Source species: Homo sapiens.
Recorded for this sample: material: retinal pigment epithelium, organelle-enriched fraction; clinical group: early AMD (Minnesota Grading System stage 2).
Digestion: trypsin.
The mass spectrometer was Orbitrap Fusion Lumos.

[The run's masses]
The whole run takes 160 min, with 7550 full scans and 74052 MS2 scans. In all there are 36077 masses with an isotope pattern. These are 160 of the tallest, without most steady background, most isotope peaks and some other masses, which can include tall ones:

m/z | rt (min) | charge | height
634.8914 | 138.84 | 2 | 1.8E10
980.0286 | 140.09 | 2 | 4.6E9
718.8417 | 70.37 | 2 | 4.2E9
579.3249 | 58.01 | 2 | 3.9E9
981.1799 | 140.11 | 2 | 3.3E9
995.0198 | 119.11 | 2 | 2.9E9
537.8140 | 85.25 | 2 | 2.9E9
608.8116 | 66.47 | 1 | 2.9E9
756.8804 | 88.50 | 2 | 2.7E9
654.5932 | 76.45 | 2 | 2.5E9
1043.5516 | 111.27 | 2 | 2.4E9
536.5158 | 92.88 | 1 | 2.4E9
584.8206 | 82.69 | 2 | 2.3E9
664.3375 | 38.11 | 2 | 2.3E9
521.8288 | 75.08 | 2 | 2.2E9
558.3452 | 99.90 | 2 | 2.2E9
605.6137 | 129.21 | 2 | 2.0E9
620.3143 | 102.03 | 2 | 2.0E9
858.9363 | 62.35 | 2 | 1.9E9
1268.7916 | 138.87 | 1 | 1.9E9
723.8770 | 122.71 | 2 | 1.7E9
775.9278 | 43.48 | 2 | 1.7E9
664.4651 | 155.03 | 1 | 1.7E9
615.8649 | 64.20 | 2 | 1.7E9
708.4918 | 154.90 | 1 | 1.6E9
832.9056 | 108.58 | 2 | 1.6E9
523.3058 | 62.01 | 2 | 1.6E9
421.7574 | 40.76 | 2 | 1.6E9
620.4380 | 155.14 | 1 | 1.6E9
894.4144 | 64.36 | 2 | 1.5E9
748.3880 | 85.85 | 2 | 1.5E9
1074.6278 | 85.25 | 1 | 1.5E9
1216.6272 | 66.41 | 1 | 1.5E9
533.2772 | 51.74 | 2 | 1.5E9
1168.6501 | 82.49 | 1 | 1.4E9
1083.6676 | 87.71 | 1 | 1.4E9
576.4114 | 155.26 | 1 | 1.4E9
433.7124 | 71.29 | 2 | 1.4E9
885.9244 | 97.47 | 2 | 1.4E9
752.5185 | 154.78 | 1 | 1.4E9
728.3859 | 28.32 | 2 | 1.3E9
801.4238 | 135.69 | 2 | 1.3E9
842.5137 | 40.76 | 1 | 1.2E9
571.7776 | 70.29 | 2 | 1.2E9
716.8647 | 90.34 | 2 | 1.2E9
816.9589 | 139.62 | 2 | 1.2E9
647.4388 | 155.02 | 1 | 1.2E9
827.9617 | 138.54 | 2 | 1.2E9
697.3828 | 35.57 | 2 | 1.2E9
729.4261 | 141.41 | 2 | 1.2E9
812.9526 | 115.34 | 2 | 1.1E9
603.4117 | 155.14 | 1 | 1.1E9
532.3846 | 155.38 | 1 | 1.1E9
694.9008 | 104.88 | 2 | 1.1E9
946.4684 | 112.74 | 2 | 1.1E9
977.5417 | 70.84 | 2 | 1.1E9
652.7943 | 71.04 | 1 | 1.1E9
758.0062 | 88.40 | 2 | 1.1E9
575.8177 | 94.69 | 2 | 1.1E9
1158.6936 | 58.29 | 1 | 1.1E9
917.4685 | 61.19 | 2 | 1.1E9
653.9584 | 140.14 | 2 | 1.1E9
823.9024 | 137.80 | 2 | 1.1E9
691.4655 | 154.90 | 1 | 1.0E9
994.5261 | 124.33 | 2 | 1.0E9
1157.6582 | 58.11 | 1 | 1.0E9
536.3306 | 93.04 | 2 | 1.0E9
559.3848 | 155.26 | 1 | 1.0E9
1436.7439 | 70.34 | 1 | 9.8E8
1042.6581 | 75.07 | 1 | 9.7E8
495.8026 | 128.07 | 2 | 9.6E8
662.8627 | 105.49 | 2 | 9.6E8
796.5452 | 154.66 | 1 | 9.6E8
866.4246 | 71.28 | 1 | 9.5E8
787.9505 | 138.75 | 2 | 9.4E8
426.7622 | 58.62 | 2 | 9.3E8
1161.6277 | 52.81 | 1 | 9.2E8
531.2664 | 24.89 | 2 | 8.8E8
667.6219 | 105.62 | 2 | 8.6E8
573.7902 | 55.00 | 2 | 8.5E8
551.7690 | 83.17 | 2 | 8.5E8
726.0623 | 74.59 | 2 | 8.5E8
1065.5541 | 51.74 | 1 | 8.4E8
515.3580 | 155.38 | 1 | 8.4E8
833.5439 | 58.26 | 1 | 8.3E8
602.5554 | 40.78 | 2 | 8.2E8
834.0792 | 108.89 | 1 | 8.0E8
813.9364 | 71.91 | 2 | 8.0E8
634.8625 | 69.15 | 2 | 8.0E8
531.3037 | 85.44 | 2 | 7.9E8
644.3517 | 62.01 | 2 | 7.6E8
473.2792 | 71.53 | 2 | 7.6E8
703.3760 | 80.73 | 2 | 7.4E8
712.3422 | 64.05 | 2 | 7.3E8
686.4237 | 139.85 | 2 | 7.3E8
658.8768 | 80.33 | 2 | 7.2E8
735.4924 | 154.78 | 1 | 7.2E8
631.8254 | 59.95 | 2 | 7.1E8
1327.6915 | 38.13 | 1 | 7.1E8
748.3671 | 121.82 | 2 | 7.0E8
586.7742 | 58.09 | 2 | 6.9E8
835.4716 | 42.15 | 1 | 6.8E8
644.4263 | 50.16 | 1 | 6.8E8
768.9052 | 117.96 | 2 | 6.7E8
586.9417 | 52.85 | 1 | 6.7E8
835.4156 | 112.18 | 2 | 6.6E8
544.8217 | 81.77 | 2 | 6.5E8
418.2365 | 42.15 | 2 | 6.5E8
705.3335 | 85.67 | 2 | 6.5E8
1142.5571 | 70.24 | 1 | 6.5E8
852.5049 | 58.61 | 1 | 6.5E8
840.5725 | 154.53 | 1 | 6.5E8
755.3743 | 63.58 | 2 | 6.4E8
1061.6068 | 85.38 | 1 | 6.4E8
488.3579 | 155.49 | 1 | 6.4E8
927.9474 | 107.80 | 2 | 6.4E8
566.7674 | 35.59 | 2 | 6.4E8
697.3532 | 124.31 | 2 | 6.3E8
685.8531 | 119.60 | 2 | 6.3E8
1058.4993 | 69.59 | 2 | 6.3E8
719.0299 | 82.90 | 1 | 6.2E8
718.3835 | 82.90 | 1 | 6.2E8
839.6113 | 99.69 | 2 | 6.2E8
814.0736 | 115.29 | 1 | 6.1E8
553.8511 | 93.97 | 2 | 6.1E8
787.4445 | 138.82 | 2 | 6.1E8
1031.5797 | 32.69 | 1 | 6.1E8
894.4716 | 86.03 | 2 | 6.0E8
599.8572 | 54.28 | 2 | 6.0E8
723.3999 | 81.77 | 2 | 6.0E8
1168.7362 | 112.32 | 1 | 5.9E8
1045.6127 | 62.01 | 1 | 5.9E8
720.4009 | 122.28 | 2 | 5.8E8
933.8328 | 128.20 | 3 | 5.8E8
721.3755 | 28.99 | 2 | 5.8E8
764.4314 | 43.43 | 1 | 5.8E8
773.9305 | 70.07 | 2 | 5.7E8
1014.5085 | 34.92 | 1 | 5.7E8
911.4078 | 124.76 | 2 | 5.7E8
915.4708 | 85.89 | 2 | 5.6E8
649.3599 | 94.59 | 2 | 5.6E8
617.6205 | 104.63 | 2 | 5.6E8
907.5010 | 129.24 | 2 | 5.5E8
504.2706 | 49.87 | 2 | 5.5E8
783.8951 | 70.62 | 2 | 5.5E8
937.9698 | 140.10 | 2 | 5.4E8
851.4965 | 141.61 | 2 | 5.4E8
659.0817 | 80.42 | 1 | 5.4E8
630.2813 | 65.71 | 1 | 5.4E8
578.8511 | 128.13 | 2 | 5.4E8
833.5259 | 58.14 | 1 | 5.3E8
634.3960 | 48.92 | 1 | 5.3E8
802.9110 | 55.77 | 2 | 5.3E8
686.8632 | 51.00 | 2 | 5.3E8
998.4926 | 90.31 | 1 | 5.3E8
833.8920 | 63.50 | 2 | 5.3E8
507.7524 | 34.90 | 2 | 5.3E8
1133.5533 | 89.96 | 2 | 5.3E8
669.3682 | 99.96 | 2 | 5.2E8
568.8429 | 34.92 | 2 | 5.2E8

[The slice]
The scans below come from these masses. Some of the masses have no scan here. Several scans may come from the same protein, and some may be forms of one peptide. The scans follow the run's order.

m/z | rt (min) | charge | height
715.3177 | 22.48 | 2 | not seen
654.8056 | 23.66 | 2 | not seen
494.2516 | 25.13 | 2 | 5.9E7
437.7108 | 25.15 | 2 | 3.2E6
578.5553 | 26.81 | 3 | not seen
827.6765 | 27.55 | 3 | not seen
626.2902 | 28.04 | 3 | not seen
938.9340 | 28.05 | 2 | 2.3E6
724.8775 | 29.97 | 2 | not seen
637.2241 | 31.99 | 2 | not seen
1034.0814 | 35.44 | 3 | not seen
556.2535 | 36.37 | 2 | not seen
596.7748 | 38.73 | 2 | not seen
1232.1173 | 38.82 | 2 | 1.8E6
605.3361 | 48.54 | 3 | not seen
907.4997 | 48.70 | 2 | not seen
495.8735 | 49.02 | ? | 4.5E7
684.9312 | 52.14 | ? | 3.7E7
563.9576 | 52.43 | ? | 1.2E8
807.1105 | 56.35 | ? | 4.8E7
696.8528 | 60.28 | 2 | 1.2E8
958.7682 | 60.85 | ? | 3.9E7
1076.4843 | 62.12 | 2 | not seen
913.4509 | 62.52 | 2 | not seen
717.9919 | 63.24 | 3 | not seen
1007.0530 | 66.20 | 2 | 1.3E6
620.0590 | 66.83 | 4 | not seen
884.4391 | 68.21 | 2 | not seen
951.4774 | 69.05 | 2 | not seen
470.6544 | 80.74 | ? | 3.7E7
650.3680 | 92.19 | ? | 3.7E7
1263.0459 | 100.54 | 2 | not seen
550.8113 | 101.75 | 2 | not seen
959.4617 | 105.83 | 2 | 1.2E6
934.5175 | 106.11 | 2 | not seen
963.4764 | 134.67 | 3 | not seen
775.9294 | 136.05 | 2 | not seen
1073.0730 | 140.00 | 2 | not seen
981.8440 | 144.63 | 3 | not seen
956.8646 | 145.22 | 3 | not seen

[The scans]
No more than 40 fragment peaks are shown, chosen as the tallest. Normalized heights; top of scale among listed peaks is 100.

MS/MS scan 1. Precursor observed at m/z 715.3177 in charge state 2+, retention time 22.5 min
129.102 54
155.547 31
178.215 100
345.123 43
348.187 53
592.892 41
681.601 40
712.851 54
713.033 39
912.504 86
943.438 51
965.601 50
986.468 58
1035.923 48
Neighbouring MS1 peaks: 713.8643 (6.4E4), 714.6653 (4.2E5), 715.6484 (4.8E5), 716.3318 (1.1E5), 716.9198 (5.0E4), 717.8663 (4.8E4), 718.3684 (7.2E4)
First choice: C[Carbamidomethyl]PSAAAQHC[Carbamidomethyl]VNSK
Reliability: medium
Source protein: Integrin beta-8 (ITGB8, P26012), if the peptide is right
Explained peaks:
129.10  y1-H2O
348.19  y3
943.44  y8
345.12  b3

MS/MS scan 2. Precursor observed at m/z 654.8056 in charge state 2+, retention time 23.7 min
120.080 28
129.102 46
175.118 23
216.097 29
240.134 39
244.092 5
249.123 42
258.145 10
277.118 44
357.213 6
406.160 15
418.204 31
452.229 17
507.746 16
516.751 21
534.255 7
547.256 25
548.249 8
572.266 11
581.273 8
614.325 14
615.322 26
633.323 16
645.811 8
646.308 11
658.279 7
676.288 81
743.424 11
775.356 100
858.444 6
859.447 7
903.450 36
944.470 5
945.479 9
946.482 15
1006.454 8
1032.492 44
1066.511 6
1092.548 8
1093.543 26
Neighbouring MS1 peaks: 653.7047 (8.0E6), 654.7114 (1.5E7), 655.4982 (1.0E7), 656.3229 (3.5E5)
First choice: FEEKVEEGGER
Reliability: high
Source protein: Electrogenic sodium bicarbonate cotransporter 4 (SLC4A5, Q9BY07)
Explained peaks:
775.36  y7
676.29  y6
277.12  b2
1032.49  y9
249.12  a2
240.13  internal EK-H2O
903.45  y8
418.20  y4
120.08  F immonium
175.12  y1
516.75  y9 2+
452.23  y8 2+
633.32  b5
507.75  y9-H2O 2+
406.16  b3
572.27  y10-H2O 2+
258.15  internal EK
581.27  y10 2+
534.26  b4
658.28  y6-H2O
357.21  internal EKV
244.09  internal EGG

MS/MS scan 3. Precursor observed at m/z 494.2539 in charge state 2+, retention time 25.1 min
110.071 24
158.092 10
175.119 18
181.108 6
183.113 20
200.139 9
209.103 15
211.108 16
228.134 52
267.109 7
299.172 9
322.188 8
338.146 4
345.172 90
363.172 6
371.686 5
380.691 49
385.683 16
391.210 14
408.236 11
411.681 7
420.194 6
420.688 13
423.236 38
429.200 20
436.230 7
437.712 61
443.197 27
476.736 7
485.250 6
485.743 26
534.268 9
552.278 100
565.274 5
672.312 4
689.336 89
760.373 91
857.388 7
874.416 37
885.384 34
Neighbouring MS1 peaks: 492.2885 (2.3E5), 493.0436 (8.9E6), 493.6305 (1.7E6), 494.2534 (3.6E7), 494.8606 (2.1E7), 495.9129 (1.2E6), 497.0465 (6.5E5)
First choice: LNAHETFR
Reliability: high
Source protein: Integrin beta-8 (ITGB8, P26012)
Explained peaks:
552.28  y4
760.37  y6
345.17  y5 2+
689.34  y5
437.71  y7 2+
228.13  b2
380.69  y6 2+
423.24  y3
874.42  y7
485.74  p-NH3 2+
110.07  H immonium
429.20  y7-NH3 2+
175.12  y1
211.11  b2-NH3
209.10  internal AH
408.24  a4
158.09  y1-NH3
534.27  y4-H2O
200.14  a2
299.17  b3
322.19  y2
857.39  y7-NH3
436.23  b4
267.11  internal HE
181.11  internal AH-CO
485.25  p-H2O 2+
371.69  y6-H2O 2+
565.27  b5
672.31  y5-NH3
338.15  internal AHE

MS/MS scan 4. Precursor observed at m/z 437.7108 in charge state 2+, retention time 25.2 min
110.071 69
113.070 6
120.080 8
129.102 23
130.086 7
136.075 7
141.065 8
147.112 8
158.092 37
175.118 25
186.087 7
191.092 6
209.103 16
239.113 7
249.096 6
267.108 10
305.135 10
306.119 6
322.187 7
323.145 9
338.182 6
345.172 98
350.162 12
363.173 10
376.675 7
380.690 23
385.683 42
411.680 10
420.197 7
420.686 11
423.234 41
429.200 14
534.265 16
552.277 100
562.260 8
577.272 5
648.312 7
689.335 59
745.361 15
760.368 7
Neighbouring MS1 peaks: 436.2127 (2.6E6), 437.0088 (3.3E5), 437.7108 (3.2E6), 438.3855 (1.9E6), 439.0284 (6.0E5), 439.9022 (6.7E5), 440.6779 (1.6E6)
Against scan 3, this peptide measures about 113.09 Da lighter. Recurring here: that scan's y1, y2, y3, y4, y5, y5 2+, y6 and y6 2+. Moved by the same mass: that scan's b3 to 186.09 (b2 here), b4 to 323.15 (b3 here).
First choice: NAHETFR
Reliability: high
Source protein: Integrin beta-8 (ITGB8, P26012)
Explained peaks:
552.28  y4
345.17  y5 2+
110.07  H immonium
689.34  y5
423.23  y3
158.09  a2
175.12  y1
380.69  y6 2+
534.27  y4-H2O
209.10  internal AH
429.20  p-NH3 2+
267.11  internal HE
305.14  b3-H2O
323.15  b3
120.08  F immonium
760.37  y6
322.19  y2
186.09  b2
239.11  internal HE-CO
306.12  b3-NH3
249.10  internal HE-H2O

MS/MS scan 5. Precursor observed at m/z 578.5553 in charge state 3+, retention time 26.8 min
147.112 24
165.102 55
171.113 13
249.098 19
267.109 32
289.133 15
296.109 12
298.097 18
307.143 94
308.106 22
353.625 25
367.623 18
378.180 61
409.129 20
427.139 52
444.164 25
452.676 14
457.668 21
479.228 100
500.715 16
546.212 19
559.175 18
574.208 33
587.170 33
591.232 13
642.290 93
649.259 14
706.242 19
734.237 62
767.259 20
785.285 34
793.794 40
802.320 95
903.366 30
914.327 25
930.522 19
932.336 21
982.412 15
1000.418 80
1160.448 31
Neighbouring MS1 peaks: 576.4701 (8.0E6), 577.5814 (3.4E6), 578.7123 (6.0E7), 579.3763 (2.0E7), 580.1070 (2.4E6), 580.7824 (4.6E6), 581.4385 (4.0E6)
First choice: FC[Carbamidomethyl]EHC[Carbamidomethyl]PTC[Carbamidomethyl]YTAC[Carbamidomethyl]K
Reliability: high
Source protein: Integrin beta-8 (ITGB8, P26012)
Explained peaks:
479.23  y4
802.32  y6
307.14  y2
642.29  y5
1000.42  y8
734.24  b5
378.18  y3
427.14  internal C[Carbamidomethyl]EH
793.79  y12 2+
587.17  internal C[Carbamidomethyl]EHC[Carbamidomethyl]
574.21  b4
267.11  internal EH
1160.45  y9
903.37  y7
914.33  b7-H2O
147.11  y1
308.11  b2
457.67  b7-H2O 2+
932.34  b7
409.13  internal C[Carbamidomethyl]EH-H2O
706.24  a5
249.10  internal EH-H2O
546.21  a4
367.62  b5 2+
298.10  internal HC[Carbamidomethyl]
500.72  y8 2+
289.13  y2-H2O
982.41  y8-H2O
649.26  y10 2+

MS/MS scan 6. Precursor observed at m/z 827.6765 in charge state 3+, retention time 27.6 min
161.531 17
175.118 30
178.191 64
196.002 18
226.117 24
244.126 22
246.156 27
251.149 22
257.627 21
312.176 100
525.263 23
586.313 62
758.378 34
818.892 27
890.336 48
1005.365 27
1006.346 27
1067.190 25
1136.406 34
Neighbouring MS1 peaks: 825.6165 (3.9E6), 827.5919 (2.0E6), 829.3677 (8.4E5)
First choice: DKTLYHPVSGSC[Carbamidomethyl]MDC[Carbamidomethyl]SESDHR
Reliability: fairly high
Source protein: Polypeptide N-acetylgalactosaminyltransferase 10 (GALNT10, Q86SR1)
Explained peaks:
312.18  y2
890.34  y7
1136.41  y9
758.38  b6
175.12  y1
1005.37  y8
226.12  b2-H2O
244.13  b2

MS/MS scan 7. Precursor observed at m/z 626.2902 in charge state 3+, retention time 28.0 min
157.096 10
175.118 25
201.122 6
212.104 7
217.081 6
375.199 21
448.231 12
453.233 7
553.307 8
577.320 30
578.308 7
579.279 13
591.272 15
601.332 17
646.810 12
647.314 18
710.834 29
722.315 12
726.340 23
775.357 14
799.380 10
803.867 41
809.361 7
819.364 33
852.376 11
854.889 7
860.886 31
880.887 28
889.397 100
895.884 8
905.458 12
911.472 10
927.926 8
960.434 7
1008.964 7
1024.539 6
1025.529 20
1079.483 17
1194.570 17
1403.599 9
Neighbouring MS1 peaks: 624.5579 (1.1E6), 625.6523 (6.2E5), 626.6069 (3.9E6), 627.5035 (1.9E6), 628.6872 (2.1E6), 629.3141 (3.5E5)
First choice: VGNGEQGRPYPMTDAER
Reliability: high
Source protein: Polypeptide N-acetylgalactosaminyltransferase 10 (GALNT10, Q86SR1)
Explained peaks:
889.40  y16 2+
803.87  y14 2+
819.36  y7
860.89  y15 2+
710.83  y12 2+
880.89  y16-NH3 2+
175.12  y1
375.20  y3
647.31  y11 2+ iso1
1079.48  y9
591.27  y5
775.36  y13 2+
646.81  y11 2+
722.32  y6
852.38  y15-NH3 2+
157.10  b2
217.08  internal TD

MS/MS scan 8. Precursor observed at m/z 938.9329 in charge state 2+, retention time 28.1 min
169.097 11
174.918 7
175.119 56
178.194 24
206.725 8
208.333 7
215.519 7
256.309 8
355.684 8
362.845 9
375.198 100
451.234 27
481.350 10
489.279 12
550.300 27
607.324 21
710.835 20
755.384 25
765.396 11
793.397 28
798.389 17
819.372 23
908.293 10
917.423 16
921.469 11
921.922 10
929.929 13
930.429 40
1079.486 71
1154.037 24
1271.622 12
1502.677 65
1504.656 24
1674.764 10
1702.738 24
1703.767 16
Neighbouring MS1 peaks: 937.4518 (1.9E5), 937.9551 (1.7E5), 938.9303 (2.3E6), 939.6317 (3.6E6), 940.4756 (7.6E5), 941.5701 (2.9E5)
The same neutral mass as scan 7, at another charge and at about the same time. Recurring here: that scan's y1, y3, y7, y9 and y12 2+.
First choice: VGNGEQGRPYPMTDAER
Reliability: fairly high
Source protein: Polypeptide N-acetylgalactosaminyltransferase 10 (GALNT10, Q86SR1)
Explained peaks:
375.20  y3
1079.49  y9
1502.68  b14
175.12  y1
930.43  p-NH3 2+
1702.74  b16
819.37  y7
710.84  y12 2+
798.39  b8
1703.77  y15-NH3
929.93  p-H2O 2+
1674.76  a16

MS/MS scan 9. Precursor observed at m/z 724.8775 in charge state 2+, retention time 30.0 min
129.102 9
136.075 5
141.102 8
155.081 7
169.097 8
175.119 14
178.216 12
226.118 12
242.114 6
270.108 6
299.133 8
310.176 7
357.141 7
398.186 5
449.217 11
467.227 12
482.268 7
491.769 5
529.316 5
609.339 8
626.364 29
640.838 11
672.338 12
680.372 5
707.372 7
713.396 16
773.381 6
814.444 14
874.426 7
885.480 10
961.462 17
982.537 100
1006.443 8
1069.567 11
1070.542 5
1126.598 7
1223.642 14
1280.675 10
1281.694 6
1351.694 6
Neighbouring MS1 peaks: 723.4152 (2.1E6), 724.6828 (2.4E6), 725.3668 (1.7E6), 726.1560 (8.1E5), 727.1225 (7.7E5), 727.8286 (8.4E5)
First choice: PAGPGSPATSPPASVR
Reliability: high
Source protein: G-protein coupled receptor 143 (GPR143, P51810)
Explained peaks:
982.54  y10
626.36  y6
713.40  y7
1223.64  y13
175.12  y1
814.44  y8
226.12  b3
467.23  b6
449.22  b6-H2O
640.84  y14 2+
1069.57  y11
885.48  y9
1280.68  y14
169.10  b2
299.13  internal GPGS
141.10  a2
609.34  y6-NH3
155.08  internal GP
1126.60  y12
1351.69  y15
242.11  internal PGS
529.32  y5
1070.54  b13-H2O
491.77  y10 2+

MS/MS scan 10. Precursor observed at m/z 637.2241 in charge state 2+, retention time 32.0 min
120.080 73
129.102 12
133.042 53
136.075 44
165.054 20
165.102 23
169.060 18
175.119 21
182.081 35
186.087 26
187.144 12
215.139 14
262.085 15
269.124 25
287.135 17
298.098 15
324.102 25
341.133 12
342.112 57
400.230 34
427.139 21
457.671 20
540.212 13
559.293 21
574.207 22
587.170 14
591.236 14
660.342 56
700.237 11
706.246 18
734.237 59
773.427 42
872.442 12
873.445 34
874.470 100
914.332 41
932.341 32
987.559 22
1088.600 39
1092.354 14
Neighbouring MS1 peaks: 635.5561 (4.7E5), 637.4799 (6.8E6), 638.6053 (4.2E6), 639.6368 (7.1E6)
Against scan 5, this peptide measures about 460.21 Da lighter. The peaks in common include that scan's b4, b5 and b7. Moved by the same mass: that scan's y5 to 182.08 (y1 here), y6 to 342.11 (y2 here), y8 to 540.21 (y4 here), y9 to 700.24 (y5 here).
First choice: FC[Carbamidomethyl]EHC[Carbamidomethyl]PTC[Carbamidomethyl]Y
Reliability: high
Source protein: Integrin beta-8 (ITGB8, P26012)
Explained peaks:
120.08  F immonium
734.24  b5
342.11  y2
133.04  C(cam) immonium
136.08  Y immonium
914.33  b7-H2O
182.08  y1
932.34  b7
324.10  y2-H2O
574.21  b4
427.14  internal C[Carbamidomethyl]EH
457.67  b7-H2O 2+
706.25  a5
587.17  internal C[Carbamidomethyl]EHC[Carbamidomethyl]
540.21  y4
700.24  y5

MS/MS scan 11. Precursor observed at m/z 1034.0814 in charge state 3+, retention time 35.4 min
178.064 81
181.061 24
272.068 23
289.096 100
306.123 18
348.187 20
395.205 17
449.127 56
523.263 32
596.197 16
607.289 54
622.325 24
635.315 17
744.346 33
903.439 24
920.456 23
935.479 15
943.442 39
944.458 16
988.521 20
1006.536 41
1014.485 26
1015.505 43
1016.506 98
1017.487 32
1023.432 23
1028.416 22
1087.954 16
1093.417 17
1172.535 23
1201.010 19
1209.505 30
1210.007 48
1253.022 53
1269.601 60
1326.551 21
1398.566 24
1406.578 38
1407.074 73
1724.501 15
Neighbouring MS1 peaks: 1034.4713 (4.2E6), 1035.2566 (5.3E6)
First choice: C[Carbamidomethyl]QC[Carbamidomethyl]FSGWEGDRC[Carbamidomethyl]QC[Carbamidomethyl]PSAAAQHC[Carbamidomethyl]VNSK
Reliability: high
Source protein: Integrin beta-8 (ITGB8, P26012)
Explained peaks:
289.10  b2
1407.07  y24 2+ iso1
1269.60  y12
449.13  b3
607.29  y5
1253.02  y22 2+
1210.01  y21 2+ iso1
943.44  y8
1406.58  y24 2+
744.35  y6
1209.51  y21 2+
1014.49  y9
1023.43  y18 2+
1172.54  y11
272.07  b2-NH3
1028.42  p-NH3 3+
1326.55  y23 2+
348.19  y3
1201.01  y21-NH3 2+
635.32  y12 2+
596.20  b4
1087.95  y19 2+

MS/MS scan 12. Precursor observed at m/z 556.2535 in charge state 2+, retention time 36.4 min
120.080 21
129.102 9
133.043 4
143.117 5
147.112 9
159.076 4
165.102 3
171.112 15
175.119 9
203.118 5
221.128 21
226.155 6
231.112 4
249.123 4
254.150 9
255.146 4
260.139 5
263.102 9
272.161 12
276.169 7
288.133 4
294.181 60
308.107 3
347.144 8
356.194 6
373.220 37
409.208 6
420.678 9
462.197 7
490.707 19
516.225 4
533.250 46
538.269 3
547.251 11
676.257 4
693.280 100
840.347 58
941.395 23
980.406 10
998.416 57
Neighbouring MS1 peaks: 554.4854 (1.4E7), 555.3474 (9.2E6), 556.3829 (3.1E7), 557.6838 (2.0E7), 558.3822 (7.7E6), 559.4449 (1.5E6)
First choice: LGTFC[Carbamidomethyl]C[Carbamidomethyl]PTR
Reliability: high
Source protein: G-protein coupled receptor 143 (GPR143, P51810)
Explained peaks:
693.28  y5
840.35  y6
998.42  y8
533.25  y4
373.22  y3
941.40  y7
120.08  F immonium
221.13  internal TF-CO
490.71  y8-H2O 2+
171.11  b2
272.16  b3
547.25  p-H2O 2+
980.41  y8-H2O
420.68  y6 2+
175.12  y1
254.15  b3-H2O
347.14  y5 2+
462.20  y7-H2O 2+
276.17  y2
356.19  y3-NH3
143.12  a2
249.12  internal TF
133.04  C(cam) immonium
676.26  y5-NH3
231.11  internal TF-H2O
159.08  internal GT
516.23  y4-NH3
308.11  internal FC[Carbamidomethyl]

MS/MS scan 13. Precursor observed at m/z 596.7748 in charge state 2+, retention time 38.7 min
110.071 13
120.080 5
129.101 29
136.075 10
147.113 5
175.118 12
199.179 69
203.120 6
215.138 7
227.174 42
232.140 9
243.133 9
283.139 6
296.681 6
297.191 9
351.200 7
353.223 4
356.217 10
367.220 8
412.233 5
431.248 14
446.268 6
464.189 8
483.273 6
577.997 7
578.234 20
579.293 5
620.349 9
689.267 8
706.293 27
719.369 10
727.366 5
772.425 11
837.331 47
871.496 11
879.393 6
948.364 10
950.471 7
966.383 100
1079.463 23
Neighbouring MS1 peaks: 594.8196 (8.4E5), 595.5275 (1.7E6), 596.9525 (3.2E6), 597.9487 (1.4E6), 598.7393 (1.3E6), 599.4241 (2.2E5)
First choice: ILEMQNCEGR
Reliability: high
Source protein: Inositol polyphosphate 5-phosphatase K (INPP5K, Q9BT40)
Explained peaks:
966.38  y8
199.18  a2
837.33  y7
227.17  b2
706.29  y6
1079.46  y9
578.23  y5
175.12  y1
948.36  y8-H2O
356.22  b3
232.14  y2
243.13  internal LE
689.27  y6-NH3
464.19  y4
215.14  internal LE-CO

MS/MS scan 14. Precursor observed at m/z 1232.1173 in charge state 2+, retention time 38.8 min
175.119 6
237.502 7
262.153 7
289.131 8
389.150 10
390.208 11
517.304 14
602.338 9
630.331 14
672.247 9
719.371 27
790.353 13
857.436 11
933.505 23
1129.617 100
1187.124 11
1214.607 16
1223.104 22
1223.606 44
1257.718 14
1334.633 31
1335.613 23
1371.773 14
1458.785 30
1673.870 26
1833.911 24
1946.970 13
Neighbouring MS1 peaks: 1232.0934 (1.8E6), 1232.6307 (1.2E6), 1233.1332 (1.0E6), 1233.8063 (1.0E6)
First choice: KC[Carbamidomethyl]EVLC[Carbamidomethyl]SQSNKPVTLTVEQSR
Reliability: high
Source protein: Transmembrane 9 superfamily member 4 (TM9SF4, Q92544)
Explained peaks:
1129.62  y10
1223.61  p-NH3 2+
1334.63  b11
1458.79  y13
719.37  y6
1673.87  y15
1833.91  y16
933.51  y8
1223.10  p-H2O 2+
630.33  b5
1257.72  y11
1371.77  y12
1946.97  y17
790.35  b6
390.21  y3
389.15  internal C[Carbamidomethyl]EV
602.34  a5
289.13  b2
262.15  y2
175.12  y1

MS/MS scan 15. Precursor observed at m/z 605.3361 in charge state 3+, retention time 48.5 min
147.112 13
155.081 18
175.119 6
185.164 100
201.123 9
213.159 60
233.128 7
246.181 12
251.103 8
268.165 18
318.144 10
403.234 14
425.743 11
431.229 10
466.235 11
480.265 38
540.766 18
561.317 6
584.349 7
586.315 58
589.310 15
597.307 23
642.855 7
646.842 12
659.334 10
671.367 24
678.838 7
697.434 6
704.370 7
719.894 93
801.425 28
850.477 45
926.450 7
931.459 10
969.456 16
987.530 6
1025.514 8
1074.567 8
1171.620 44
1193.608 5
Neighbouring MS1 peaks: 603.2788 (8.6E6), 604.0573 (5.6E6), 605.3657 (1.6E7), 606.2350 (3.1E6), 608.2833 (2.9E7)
First choice: VIYPGLPSHPQHELVK
Reliability: high
Source protein: Cystathionine gamma-lyase (CTH, P32929)
Explained peaks:
185.16  a2
719.89  y13 2+
213.16  b2
586.32  y10 2+
850.48  y7
1171.62  y10
480.27  y13 3+
801.43  y14 2+
671.37  y12 2+
268.17  internal PGL
155.08  internal PG
589.31  internal PGLPSH
147.11  y1
246.18  y2
425.74  y7 2+
318.14  internal YPG
431.23  internal IYPG
1074.57  y9
704.37  internal PQHELV
642.86  y11 2+
987.53  y8

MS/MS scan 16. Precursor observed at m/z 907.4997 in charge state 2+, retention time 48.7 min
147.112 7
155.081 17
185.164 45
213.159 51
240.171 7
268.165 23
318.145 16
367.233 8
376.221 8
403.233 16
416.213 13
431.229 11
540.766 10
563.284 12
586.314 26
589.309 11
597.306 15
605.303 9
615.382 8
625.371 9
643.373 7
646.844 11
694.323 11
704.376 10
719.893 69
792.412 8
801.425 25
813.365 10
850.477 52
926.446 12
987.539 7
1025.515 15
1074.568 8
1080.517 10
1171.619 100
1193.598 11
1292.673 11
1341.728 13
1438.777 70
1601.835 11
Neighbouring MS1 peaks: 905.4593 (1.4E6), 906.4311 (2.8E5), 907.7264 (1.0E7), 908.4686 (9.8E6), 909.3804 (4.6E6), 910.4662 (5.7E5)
Same neutral mass as scan 15, in a different charge state and at about the same time. Shared peaks include that scan's y1, y7, y8, y9, y10, y10 2+, y13 2+ and y14 2+.
First choice: VIYPGLPSHPQHELVK
Reliability: high
Source protein: Cystathionine gamma-lyase (CTH, P32929)
Explained peaks:
1171.62  y10
1438.78  y13
719.89  y13 2+
850.48  y7
213.16  b2
185.16  a2
586.31  y10 2+
801.43  y14 2+
268.17  internal PGL
155.08  internal PG
318.15  internal YPG
1341.73  y12
1601.84  y14
431.23  internal IYPG
589.31  internal PGLPSH
704.38  internal PQHELV
605.30  internal PQHEL
625.37  y5
1074.57  y9
376.22  b3
792.41  y14-H2O 2+
987.54  y8
147.11  y1

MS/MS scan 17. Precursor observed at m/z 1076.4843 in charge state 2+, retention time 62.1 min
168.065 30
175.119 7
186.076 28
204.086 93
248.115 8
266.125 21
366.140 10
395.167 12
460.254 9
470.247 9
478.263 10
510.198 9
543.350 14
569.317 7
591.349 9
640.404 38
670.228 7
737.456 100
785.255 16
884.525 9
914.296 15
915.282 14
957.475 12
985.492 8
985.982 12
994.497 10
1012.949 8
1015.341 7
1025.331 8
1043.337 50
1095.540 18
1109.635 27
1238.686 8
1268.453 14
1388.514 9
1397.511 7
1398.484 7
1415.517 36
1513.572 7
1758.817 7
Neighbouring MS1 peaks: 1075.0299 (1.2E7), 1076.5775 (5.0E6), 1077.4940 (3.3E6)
First choice: GAHEDC[Carbamidomethyl]DEEPQFPPPSVIK
Reliability: high
Source protein: Electrogenic sodium bicarbonate cotransporter 4 (SLC4A5, Q9BY07)
Explained peaks:
737.46  y7
1043.34  b9
640.40  y6
1415.52  b12
1109.64  y10
266.13  b3
785.26  b7
914.30  b8
1268.45  b11
543.35  y5
395.17  b4
478.26  internal PPPSV
510.20  b5
884.53  y8
591.35  internal PPPSVI
248.12  b3-H2O
1238.69  y11
1025.33  b9-H2O
670.23  b6
1398.48  b12-NH3
1397.51  b12-H2O
1015.34  a9

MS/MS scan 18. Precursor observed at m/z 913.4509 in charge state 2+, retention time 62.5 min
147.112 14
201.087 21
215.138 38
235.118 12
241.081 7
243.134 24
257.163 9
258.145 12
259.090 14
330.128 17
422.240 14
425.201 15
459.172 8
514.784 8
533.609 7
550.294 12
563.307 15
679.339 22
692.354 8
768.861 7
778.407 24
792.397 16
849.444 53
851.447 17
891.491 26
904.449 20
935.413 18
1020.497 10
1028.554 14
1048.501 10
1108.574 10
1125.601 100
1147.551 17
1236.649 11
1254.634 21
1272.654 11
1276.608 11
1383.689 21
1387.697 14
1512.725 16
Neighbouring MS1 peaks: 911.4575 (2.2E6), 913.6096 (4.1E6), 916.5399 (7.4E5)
First choice: ELAEEEPHLVEQFQK
Reliability: high
Source protein: Peroxisomal biogenesis factor 19 (PEX19, P40855)
Explained peaks:
1125.60  y9
215.14  a2
891.49  y7
778.41  y6
243.13  b2
679.34  y5
1383.69  y11
1254.63  y10
201.09  internal AE
904.45  p-H2O 2+
935.41  b8
330.13  internal AEE
1147.55  b10
1512.73  y12
792.40  y13 2+
563.31  y9 2+
425.20  b4-H2O
1028.55  y8
147.11  y1
259.09  internal EE
422.24  y3
258.15  y2-NH3
235.12  internal PH
550.29  y4
1236.65  y10-H2O
1276.61  b11
1108.57  y9-NH3
1020.50  a9
1048.50  b9
257.16  y2-H2O
514.78  y8 2+
459.17  internal AEEE
692.35  y11 2+
241.08  internal EE-H2O

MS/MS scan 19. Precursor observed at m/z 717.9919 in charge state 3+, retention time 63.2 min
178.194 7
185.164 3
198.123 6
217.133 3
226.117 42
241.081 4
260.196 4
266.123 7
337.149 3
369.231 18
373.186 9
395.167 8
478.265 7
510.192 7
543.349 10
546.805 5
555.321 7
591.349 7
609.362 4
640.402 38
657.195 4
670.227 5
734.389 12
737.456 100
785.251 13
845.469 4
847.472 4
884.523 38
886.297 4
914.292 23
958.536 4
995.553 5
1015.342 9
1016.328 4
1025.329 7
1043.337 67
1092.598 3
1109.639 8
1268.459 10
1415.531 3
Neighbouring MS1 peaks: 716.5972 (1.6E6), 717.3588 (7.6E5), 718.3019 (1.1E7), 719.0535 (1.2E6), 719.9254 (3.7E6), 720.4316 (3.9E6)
The same neutral mass as scan 17, at another charge. The peaks in common include that scan's b7, b8, b9, y5, y6, y7, y8 and y10.
First choice: GAHEDC[Carbamidomethyl]DEEPQFPPPSVIK
Reliability: high
Source protein: Electrogenic sodium bicarbonate cotransporter 4 (SLC4A5, Q9BY07)
Explained peaks:
737.46  y7
1043.34  b9
226.12  internal PQ
640.40  y6
884.52  y8
914.29  b8
369.23  y7 2+
785.25  b7
543.35  y5
1015.34  a9
373.19  internal PQF
1109.64  y10
395.17  b4
510.19  b5
555.32  y10 2+
591.35  internal PPPSVI
1025.33  b9-H2O
478.27  internal PPPSV
266.12  b3
198.12  internal PQ-CO
546.81  y10-NH3 2+
670.23  b6
995.55  y9-NH3
886.30  a8
260.20  y2
1092.60  y10-NH3

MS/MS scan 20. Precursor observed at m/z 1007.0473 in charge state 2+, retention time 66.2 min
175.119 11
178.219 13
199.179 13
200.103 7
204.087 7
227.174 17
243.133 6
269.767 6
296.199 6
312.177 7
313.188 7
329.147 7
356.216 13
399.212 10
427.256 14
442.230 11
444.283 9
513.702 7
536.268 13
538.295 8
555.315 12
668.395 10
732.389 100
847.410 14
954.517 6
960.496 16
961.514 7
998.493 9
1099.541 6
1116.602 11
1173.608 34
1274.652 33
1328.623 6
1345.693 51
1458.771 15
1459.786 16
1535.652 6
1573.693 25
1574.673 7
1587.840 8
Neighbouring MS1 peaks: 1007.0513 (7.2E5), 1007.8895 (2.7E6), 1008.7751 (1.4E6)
First choice: LLEAQIATGGVIDPVHSHR
Reliability: high
Source protein: Plectin (PLEC, Q15149) (or a close relative)
Explained peaks:
732.39  y6
1345.69  y13
1173.61  y11
1274.65  y12
227.17  b2
960.50  y8
1459.79  y14 iso1
1458.77  y14
847.41  y7
427.26  b4
536.27  y4
199.18  a2
356.22  b3
555.32  b5
1116.60  y10
442.23  internal LEAQ
175.12  y1
668.40  b6
399.21  y3
538.30  b5-NH3
312.18  y2
329.15  internal EAQ
200.10  internal AQ
313.19  internal AQI
954.52  b10
243.13  internal LE

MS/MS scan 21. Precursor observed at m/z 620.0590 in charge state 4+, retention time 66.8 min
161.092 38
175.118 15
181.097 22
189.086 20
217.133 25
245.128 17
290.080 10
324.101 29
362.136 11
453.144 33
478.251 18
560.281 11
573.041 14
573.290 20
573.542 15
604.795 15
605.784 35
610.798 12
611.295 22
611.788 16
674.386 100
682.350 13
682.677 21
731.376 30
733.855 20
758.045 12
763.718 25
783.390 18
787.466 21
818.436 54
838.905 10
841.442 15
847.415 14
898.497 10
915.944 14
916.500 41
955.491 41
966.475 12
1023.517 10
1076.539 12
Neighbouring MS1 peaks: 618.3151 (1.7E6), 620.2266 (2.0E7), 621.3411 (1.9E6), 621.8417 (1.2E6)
First choice: TSPFLTHQVFNSYHSETNIVR
Reliability: high
Source protein: Glycine dehydrogenase (decarboxylating), mitochondrial (GLDC, P23378)
Explained peaks:
818.44  y7
955.49  y8
161.09  a2
731.38  y18 3+
763.72  y19 3+
733.86  y12 2+
189.09  b2
573.29  y19 4+ iso1
478.25  y8 2+
783.39  y13 2+
175.12  y1
573.54  y19 4+ iso2
573.04  y19 4+
915.94  y15 2+
847.42  y14 2+
682.35  y17 3+
966.48  y16 2+
838.91  y14-NH3 2+

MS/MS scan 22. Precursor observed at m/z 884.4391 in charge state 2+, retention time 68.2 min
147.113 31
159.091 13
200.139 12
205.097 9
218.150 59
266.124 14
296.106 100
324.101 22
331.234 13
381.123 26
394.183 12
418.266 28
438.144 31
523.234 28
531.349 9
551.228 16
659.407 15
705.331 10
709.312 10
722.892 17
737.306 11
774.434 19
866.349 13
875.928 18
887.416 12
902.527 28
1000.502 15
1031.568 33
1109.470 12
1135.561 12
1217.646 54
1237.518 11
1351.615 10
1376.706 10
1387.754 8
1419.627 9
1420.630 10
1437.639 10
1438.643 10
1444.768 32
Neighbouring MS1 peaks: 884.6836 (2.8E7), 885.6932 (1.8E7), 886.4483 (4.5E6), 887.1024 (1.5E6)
First choice: C[Carbamidomethyl]YGGLWEKDQLSIAK
Reliability: high
Source protein: Inositol polyphosphate 5-phosphatase K (INPP5K, Q9BT40)
Explained peaks:
296.11  a2
218.15  y2
1217.65  y10
1031.57  y9
1444.77  y13
438.14  b4
147.11  y1
523.23  a5
418.27  y4
902.53  y8
381.12  b3
324.10  b2
774.43  y7
875.93  p-NH3 2+
722.89  y13 2+
551.23  b5
659.41  y6
159.09  W immonium
866.35  b7
331.23  y3
1109.47  b9
200.14  y2-H2O
1237.52  b10
737.31  b6
1420.63  b12-NH3
1438.64  b12 iso1
709.31  a6
1437.64  b12
1419.63  b12-H2O
531.35  y5
1387.75  y12

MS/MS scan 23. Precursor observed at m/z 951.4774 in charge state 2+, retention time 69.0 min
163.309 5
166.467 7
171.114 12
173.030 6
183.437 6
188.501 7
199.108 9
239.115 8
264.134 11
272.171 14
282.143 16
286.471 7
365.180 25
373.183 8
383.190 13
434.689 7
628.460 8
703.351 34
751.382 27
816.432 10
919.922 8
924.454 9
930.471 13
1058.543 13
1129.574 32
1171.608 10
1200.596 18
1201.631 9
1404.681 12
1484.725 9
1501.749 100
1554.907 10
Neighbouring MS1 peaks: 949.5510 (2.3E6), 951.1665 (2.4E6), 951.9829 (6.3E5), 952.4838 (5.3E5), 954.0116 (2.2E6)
First choice: TPTTPGFAAQNLPNGYPR
Reliability: high
Source protein: Fibroblast growth factor receptor substrate 2 (FRS2, Q8WU20)
Explained peaks:
1501.75  y14
703.35  y6
1129.57  y10
751.38  y14 2+
1200.60  y11
282.14  b3-H2O
272.17  y2
930.47  y8
1058.54  y9
383.19  b4-H2O
1404.68  y13
171.11  a2
816.43  y7
1484.73  y14-NH3
199.11  b2
373.18  internal PGFA

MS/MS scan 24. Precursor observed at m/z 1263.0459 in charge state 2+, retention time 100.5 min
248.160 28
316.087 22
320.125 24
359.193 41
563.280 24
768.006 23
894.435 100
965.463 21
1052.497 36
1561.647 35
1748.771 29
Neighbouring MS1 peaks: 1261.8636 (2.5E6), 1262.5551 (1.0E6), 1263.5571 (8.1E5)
First choice: FGDEDLTWQDEHSAPFSWETK
Reliability: fairly high
Source protein: Uncharacterized protein C1orf198 (C1orf198, Q9H425)
Explained peaks:
894.44  y7
359.19  y3-H2O
1052.50  y9
248.16  y2
563.28  y4
320.13  b3
965.46  y8

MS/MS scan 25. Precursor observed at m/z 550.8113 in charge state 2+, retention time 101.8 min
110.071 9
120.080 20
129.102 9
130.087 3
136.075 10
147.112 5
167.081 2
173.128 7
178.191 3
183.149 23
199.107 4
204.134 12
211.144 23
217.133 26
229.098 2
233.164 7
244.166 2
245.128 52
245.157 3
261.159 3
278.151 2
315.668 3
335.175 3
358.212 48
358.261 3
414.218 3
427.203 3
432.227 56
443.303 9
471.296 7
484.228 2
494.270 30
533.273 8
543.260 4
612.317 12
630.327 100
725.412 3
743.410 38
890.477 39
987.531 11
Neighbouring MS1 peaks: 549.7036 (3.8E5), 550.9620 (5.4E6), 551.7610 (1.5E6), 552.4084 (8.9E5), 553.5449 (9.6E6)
First choice: LPFLPTPMGK
Reliability: high
Source protein: 2-hydroxyacyl-CoA lyase 1 (HACL1, Q9UJ83)
Explained peaks:
630.33  y6
432.23  y4
245.13  internal PF
358.21  b3
890.48  y8
743.41  y7
494.27  y9 2+
217.13  internal PF-CO
211.14  b2
183.15  a2
120.08  F immonium
612.32  y6-H2O
204.13  y2
987.53  y9
129.10  y1-H2O
443.30  a4
533.27  y5
471.30  b4
233.16  internal FL-CO
147.11  y1
199.11  internal PT
427.20  internal PTPM
414.22  y4-H2O
261.16  internal FL
335.18  y3
315.67  y6 2+
130.09  y1-NH3
229.10  internal PM

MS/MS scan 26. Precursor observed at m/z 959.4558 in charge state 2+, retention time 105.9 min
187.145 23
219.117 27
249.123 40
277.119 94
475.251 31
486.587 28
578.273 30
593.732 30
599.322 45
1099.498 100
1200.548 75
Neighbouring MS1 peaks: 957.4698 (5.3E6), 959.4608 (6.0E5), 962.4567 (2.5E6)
First choice: FEVTLQTPLYC[Carbamidomethyl]SMNSK
Reliability: low
Source protein: CD109 antigen (CD109, Q6YHK3), if the peptide is right
Explained peaks:
1099.50  y9
277.12  b2
1200.55  y10
249.12  a2

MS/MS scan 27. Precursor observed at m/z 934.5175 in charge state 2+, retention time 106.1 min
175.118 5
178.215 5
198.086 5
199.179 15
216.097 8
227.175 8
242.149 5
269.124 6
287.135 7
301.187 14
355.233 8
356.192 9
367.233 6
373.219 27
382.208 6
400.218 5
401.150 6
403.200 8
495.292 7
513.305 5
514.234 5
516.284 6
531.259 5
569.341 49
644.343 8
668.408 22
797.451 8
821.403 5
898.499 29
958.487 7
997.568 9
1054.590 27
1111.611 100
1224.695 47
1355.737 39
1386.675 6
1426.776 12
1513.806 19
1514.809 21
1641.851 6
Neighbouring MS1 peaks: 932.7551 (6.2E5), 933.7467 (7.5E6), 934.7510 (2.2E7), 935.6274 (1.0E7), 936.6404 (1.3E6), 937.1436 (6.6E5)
First choice: LIQSAMLGGVTEVPVPTR
Reliability: high
Source protein: Electrogenic sodium bicarbonate cotransporter 4 (SLC4A5, Q9BY07)
Explained peaks:
1111.61  y11
569.34  y5
1224.70  y12
1355.74  y13
898.50  y8
1054.59  y10
373.22  y3
668.41  y6
1514.81  y15 iso1
1513.81  y15
199.18  a2
1426.78  y14
356.19  y3-NH3
997.57  y9
355.23  b3
644.34  b6
403.20  internal SAML
216.10  internal QS
227.18  b2
797.45  y7
495.29  b5-H2O
287.14  internal QSA
269.12  internal QSA-H2O
1641.85  y16
198.09  internal QS-H2O
400.22  internal IQSA
513.31  b5
242.15  internal IQ
175.12  y1

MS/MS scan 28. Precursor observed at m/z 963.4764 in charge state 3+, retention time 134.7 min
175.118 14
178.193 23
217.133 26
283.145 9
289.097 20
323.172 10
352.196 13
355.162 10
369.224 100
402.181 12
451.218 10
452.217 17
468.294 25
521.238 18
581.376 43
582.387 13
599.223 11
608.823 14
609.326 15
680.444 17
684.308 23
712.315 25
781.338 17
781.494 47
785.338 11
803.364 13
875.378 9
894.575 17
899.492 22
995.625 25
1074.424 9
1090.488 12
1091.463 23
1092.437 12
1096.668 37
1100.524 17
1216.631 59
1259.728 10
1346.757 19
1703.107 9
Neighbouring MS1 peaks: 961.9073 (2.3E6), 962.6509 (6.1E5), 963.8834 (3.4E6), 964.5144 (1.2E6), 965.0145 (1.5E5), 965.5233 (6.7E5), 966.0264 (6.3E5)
First choice: YFC[Carbamidomethyl]QLYTDPPQESYTTITVLVPPR
Reliability: high
Source protein: Cell adhesion molecule 1 (CADM1, Q9BY67)
Explained peaks:
369.22  y3
781.49  y7
581.38  y5
1096.67  y10
995.63  y9
468.29  y4
712.32  b5
1091.46  b8
899.49  y16 2+
289.10  internal C[Carbamidomethyl]Q
1346.76  y12
894.58  y8
680.44  y6
175.12  y1
352.20  y3-NH3
402.18  internal C[Carbamidomethyl]QL
599.22  b4
323.17  internal PPQ
355.16  internal PQE
1259.73  y11
875.38  b6
283.15  a2
1074.42  b8-NH3

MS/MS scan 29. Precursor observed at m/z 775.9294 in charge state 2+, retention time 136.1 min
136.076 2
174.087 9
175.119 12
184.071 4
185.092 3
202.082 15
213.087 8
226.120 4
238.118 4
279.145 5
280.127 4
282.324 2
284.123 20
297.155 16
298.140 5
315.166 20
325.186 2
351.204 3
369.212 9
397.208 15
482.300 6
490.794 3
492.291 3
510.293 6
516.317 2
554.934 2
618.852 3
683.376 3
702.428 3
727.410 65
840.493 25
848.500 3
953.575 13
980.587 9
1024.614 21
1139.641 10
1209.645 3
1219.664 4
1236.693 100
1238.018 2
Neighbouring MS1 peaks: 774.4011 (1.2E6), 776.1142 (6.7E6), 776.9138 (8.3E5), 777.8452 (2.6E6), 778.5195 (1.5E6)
First choice: NSLPDALLPNLLDR
Reliability: high
Source protein: Dedicator of cytokinesis protein 7 (DOCK7, Q96N67)
Explained peaks:
1236.69  y11
727.41  y6
840.49  y7
1024.61  y9
315.17  b3
284.12  internal PDA
297.16  b3-H2O
202.08  b2
397.21  internal LPDA
953.58  y8
175.12  y1
1139.64  y10
174.09  a2
213.09  internal PD
510.29  internal PDALL
298.14  b3-NH3
184.07  b2-H2O
1219.66  y11-NH3
618.85  y11 2+
185.09  internal PD-CO
516.32  y4
325.19  internal LPN

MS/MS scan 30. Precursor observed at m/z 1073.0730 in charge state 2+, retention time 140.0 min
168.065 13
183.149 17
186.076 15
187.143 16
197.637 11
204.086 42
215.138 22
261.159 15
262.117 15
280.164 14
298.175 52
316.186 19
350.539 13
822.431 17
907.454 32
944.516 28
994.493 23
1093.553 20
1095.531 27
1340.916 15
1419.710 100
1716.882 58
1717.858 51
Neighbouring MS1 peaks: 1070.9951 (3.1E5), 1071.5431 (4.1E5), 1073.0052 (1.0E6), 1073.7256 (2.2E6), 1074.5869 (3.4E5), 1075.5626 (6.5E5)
First choice: TLTLPSLPLNSADEIYELR
Reliability: fairly high
Source protein: CD109 antigen (CD109, Q6YHK3)
Explained peaks:
1419.71  y12
1716.88  y15
298.18  b3-H2O
1095.53  y9
215.14  b2
316.19  b3
822.43  y6
187.14  a2

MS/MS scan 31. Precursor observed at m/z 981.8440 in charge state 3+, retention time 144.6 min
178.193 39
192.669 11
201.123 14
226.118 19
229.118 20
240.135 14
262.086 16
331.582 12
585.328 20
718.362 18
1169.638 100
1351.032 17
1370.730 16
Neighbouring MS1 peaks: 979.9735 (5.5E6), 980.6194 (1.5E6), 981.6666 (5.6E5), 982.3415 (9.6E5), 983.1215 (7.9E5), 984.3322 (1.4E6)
First choice: TC[Carbamidomethyl]LQTGTVLLDLDSGSLPQIIDDVIEK
Reliability: low
Source protein: Electrogenic sodium bicarbonate cotransporter 4 (SLC4A5, Q9BY07), if the peptide is right
Explained peaks:
1169.64  y10
585.33  y10 2+
229.12  internal LD
226.12  internal PQ
718.36  y6
262.09  b2
201.12  internal TV

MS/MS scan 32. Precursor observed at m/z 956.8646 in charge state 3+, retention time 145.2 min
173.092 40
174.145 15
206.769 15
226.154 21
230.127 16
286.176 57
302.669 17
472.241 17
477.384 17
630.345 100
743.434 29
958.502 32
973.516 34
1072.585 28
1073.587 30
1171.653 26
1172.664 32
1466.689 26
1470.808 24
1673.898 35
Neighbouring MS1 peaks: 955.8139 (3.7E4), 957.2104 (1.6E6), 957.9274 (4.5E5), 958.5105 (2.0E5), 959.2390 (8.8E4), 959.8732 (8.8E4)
First choice: TALLDAAGVASLLTTAEVVVTEIPKEEK
Reliability: fairly high
Source protein: 60 kDa heat shock protein, mitochondrial (HSPD1, P10809)
Explained peaks:
630.35  y5
286.18  b3
173.09  b2
973.52  y8
1172.66  y10 iso1
1073.59  y9 iso1
743.43  y6
1072.59  y9
1171.65  y10
1470.81  y13
226.15  internal PK

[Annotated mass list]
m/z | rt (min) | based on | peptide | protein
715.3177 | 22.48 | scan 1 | C[Carbamidomethyl]PSAAAQHC[Carbamidomethyl]VNSK (uncertain) | ITGB8, if the peptide is right
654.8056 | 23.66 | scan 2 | FEEKVEEGGER | SLC4A5
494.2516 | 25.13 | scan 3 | LNAHETFR | ITGB8
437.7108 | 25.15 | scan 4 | NAHETFR | ITGB8
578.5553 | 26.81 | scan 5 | FC[Carbamidomethyl]EHC[Carbamidomethyl]PTC[Carbamidomethyl]YTAC[Carbamidomethyl]K | ITGB8
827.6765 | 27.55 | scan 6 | DKTLYHPVSGSC[Carbamidomethyl]MDC[Carbamidomethyl]SESDHR | GALNT10
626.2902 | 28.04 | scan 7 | VGNGEQGRPYPMTDAER | GALNT10
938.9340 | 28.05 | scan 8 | VGNGEQGRPYPMTDAER | GALNT10
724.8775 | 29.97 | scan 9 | PAGPGSPATSPPASVR | GPR143
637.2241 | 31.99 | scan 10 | FC[Carbamidomethyl]EHC[Carbamidomethyl]PTC[Carbamidomethyl]Y | ITGB8
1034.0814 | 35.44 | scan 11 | C[Carbamidomethyl]QC[Carbamidomethyl]FSGWEGDRC[Carbamidomethyl]QC[Carbamidomethyl]PSAAAQHC[Carbamidomethyl]VNSK | ITGB8
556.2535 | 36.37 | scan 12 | LGTFC[Carbamidomethyl]C[Carbamidomethyl]PTR | GPR143
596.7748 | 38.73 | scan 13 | ILEMQNCEGR | INPP5K
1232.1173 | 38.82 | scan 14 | KC[Carbamidomethyl]EVLC[Carbamidomethyl]SQSNKPVTLTVEQSR | TM9SF4
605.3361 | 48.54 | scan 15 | VIYPGLPSHPQHELVK | CTH
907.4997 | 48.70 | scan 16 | VIYPGLPSHPQHELVK | CTH
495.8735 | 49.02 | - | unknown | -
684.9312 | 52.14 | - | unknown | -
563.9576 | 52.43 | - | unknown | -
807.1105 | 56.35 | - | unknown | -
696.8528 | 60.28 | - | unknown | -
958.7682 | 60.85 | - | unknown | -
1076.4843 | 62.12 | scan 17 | GAHEDC[Carbamidomethyl]DEEPQFPPPSVIK | SLC4A5
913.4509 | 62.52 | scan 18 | ELAEEEPHLVEQFQK | PEX19
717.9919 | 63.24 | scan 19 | GAHEDC[Carbamidomethyl]DEEPQFPPPSVIK | SLC4A5
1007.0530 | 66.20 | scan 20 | LLEAQIATGGVIDPVHSHR | PLEC (or a close relative)
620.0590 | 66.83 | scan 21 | TSPFLTHQVFNSYHSETNIVR | GLDC
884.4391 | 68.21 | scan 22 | C[Carbamidomethyl]YGGLWEKDQLSIAK | INPP5K
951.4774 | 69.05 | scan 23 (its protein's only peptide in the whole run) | TPTTPGFAAQNLPNGYPR | FRS2 (rests on one peptide)
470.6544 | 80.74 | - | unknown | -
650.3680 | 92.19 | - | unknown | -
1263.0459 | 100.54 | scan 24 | FGDEDLTWQDEHSAPFSWETK | C1orf198
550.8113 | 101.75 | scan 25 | LPFLPTPMGK | HACL1
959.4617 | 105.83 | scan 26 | FEVTLQTPLYC[Carbamidomethyl]SMNSK (uncertain) | CD109, if the peptide is right
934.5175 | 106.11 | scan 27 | LIQSAMLGGVTEVPVPTR | SLC4A5
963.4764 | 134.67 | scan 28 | YFC[Carbamidomethyl]QLYTDPPQESYTTITVLVPPR | CADM1
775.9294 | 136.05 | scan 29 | NSLPDALLPNLLDR | DOCK7
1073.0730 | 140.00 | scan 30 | TLTLPSLPLNSADEIYELR | CD109
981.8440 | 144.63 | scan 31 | TC[Carbamidomethyl]LQTGTVLLDLDSGSLPQIIDDVIEK (uncertain) | SLC4A5, if the peptide is right
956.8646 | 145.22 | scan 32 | TALLDAAGVASLLTTAEVVVTEIPKEEK | HSPD1

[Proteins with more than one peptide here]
- Scans 2, 17, 19 and 27: 3 peptides of Electrogenic sodium bicarbonate cotransporter 4 (SLC4A5, Q9BY07). These scans cover residues 138-148, 325-342 and 1090-1108 of its 1137 residues. Scan 31 may belong here too.
- Scans 3, 4, 5, 10 and 11: 5 peptides of Integrin beta-8 (ITGB8, P26012). These scans cover residues 572-597, 623-635 and 759-766 of its 769 residues. Scan 1 may belong here too.
- Scans 6, 7 and 8: 2 peptides of Polypeptide N-acetylgalactosaminyltransferase 10 (GALNT10, Q86SR1). These scans cover residues 87-103 and 552-572 of its 603 residues.
- Scans 9 and 12: 2 peptides of G-protein coupled receptor 143 (GPR143, P51810). These scans cover residues 6-14 and 54-69 of its 404 residues.
- Scans 13 and 22: 2 peptides of Inositol polyphosphate 5-phosphatase K (INPP5K, Q9BT40). These scans cover residues 167-176 and 213-227 of its 448 residues.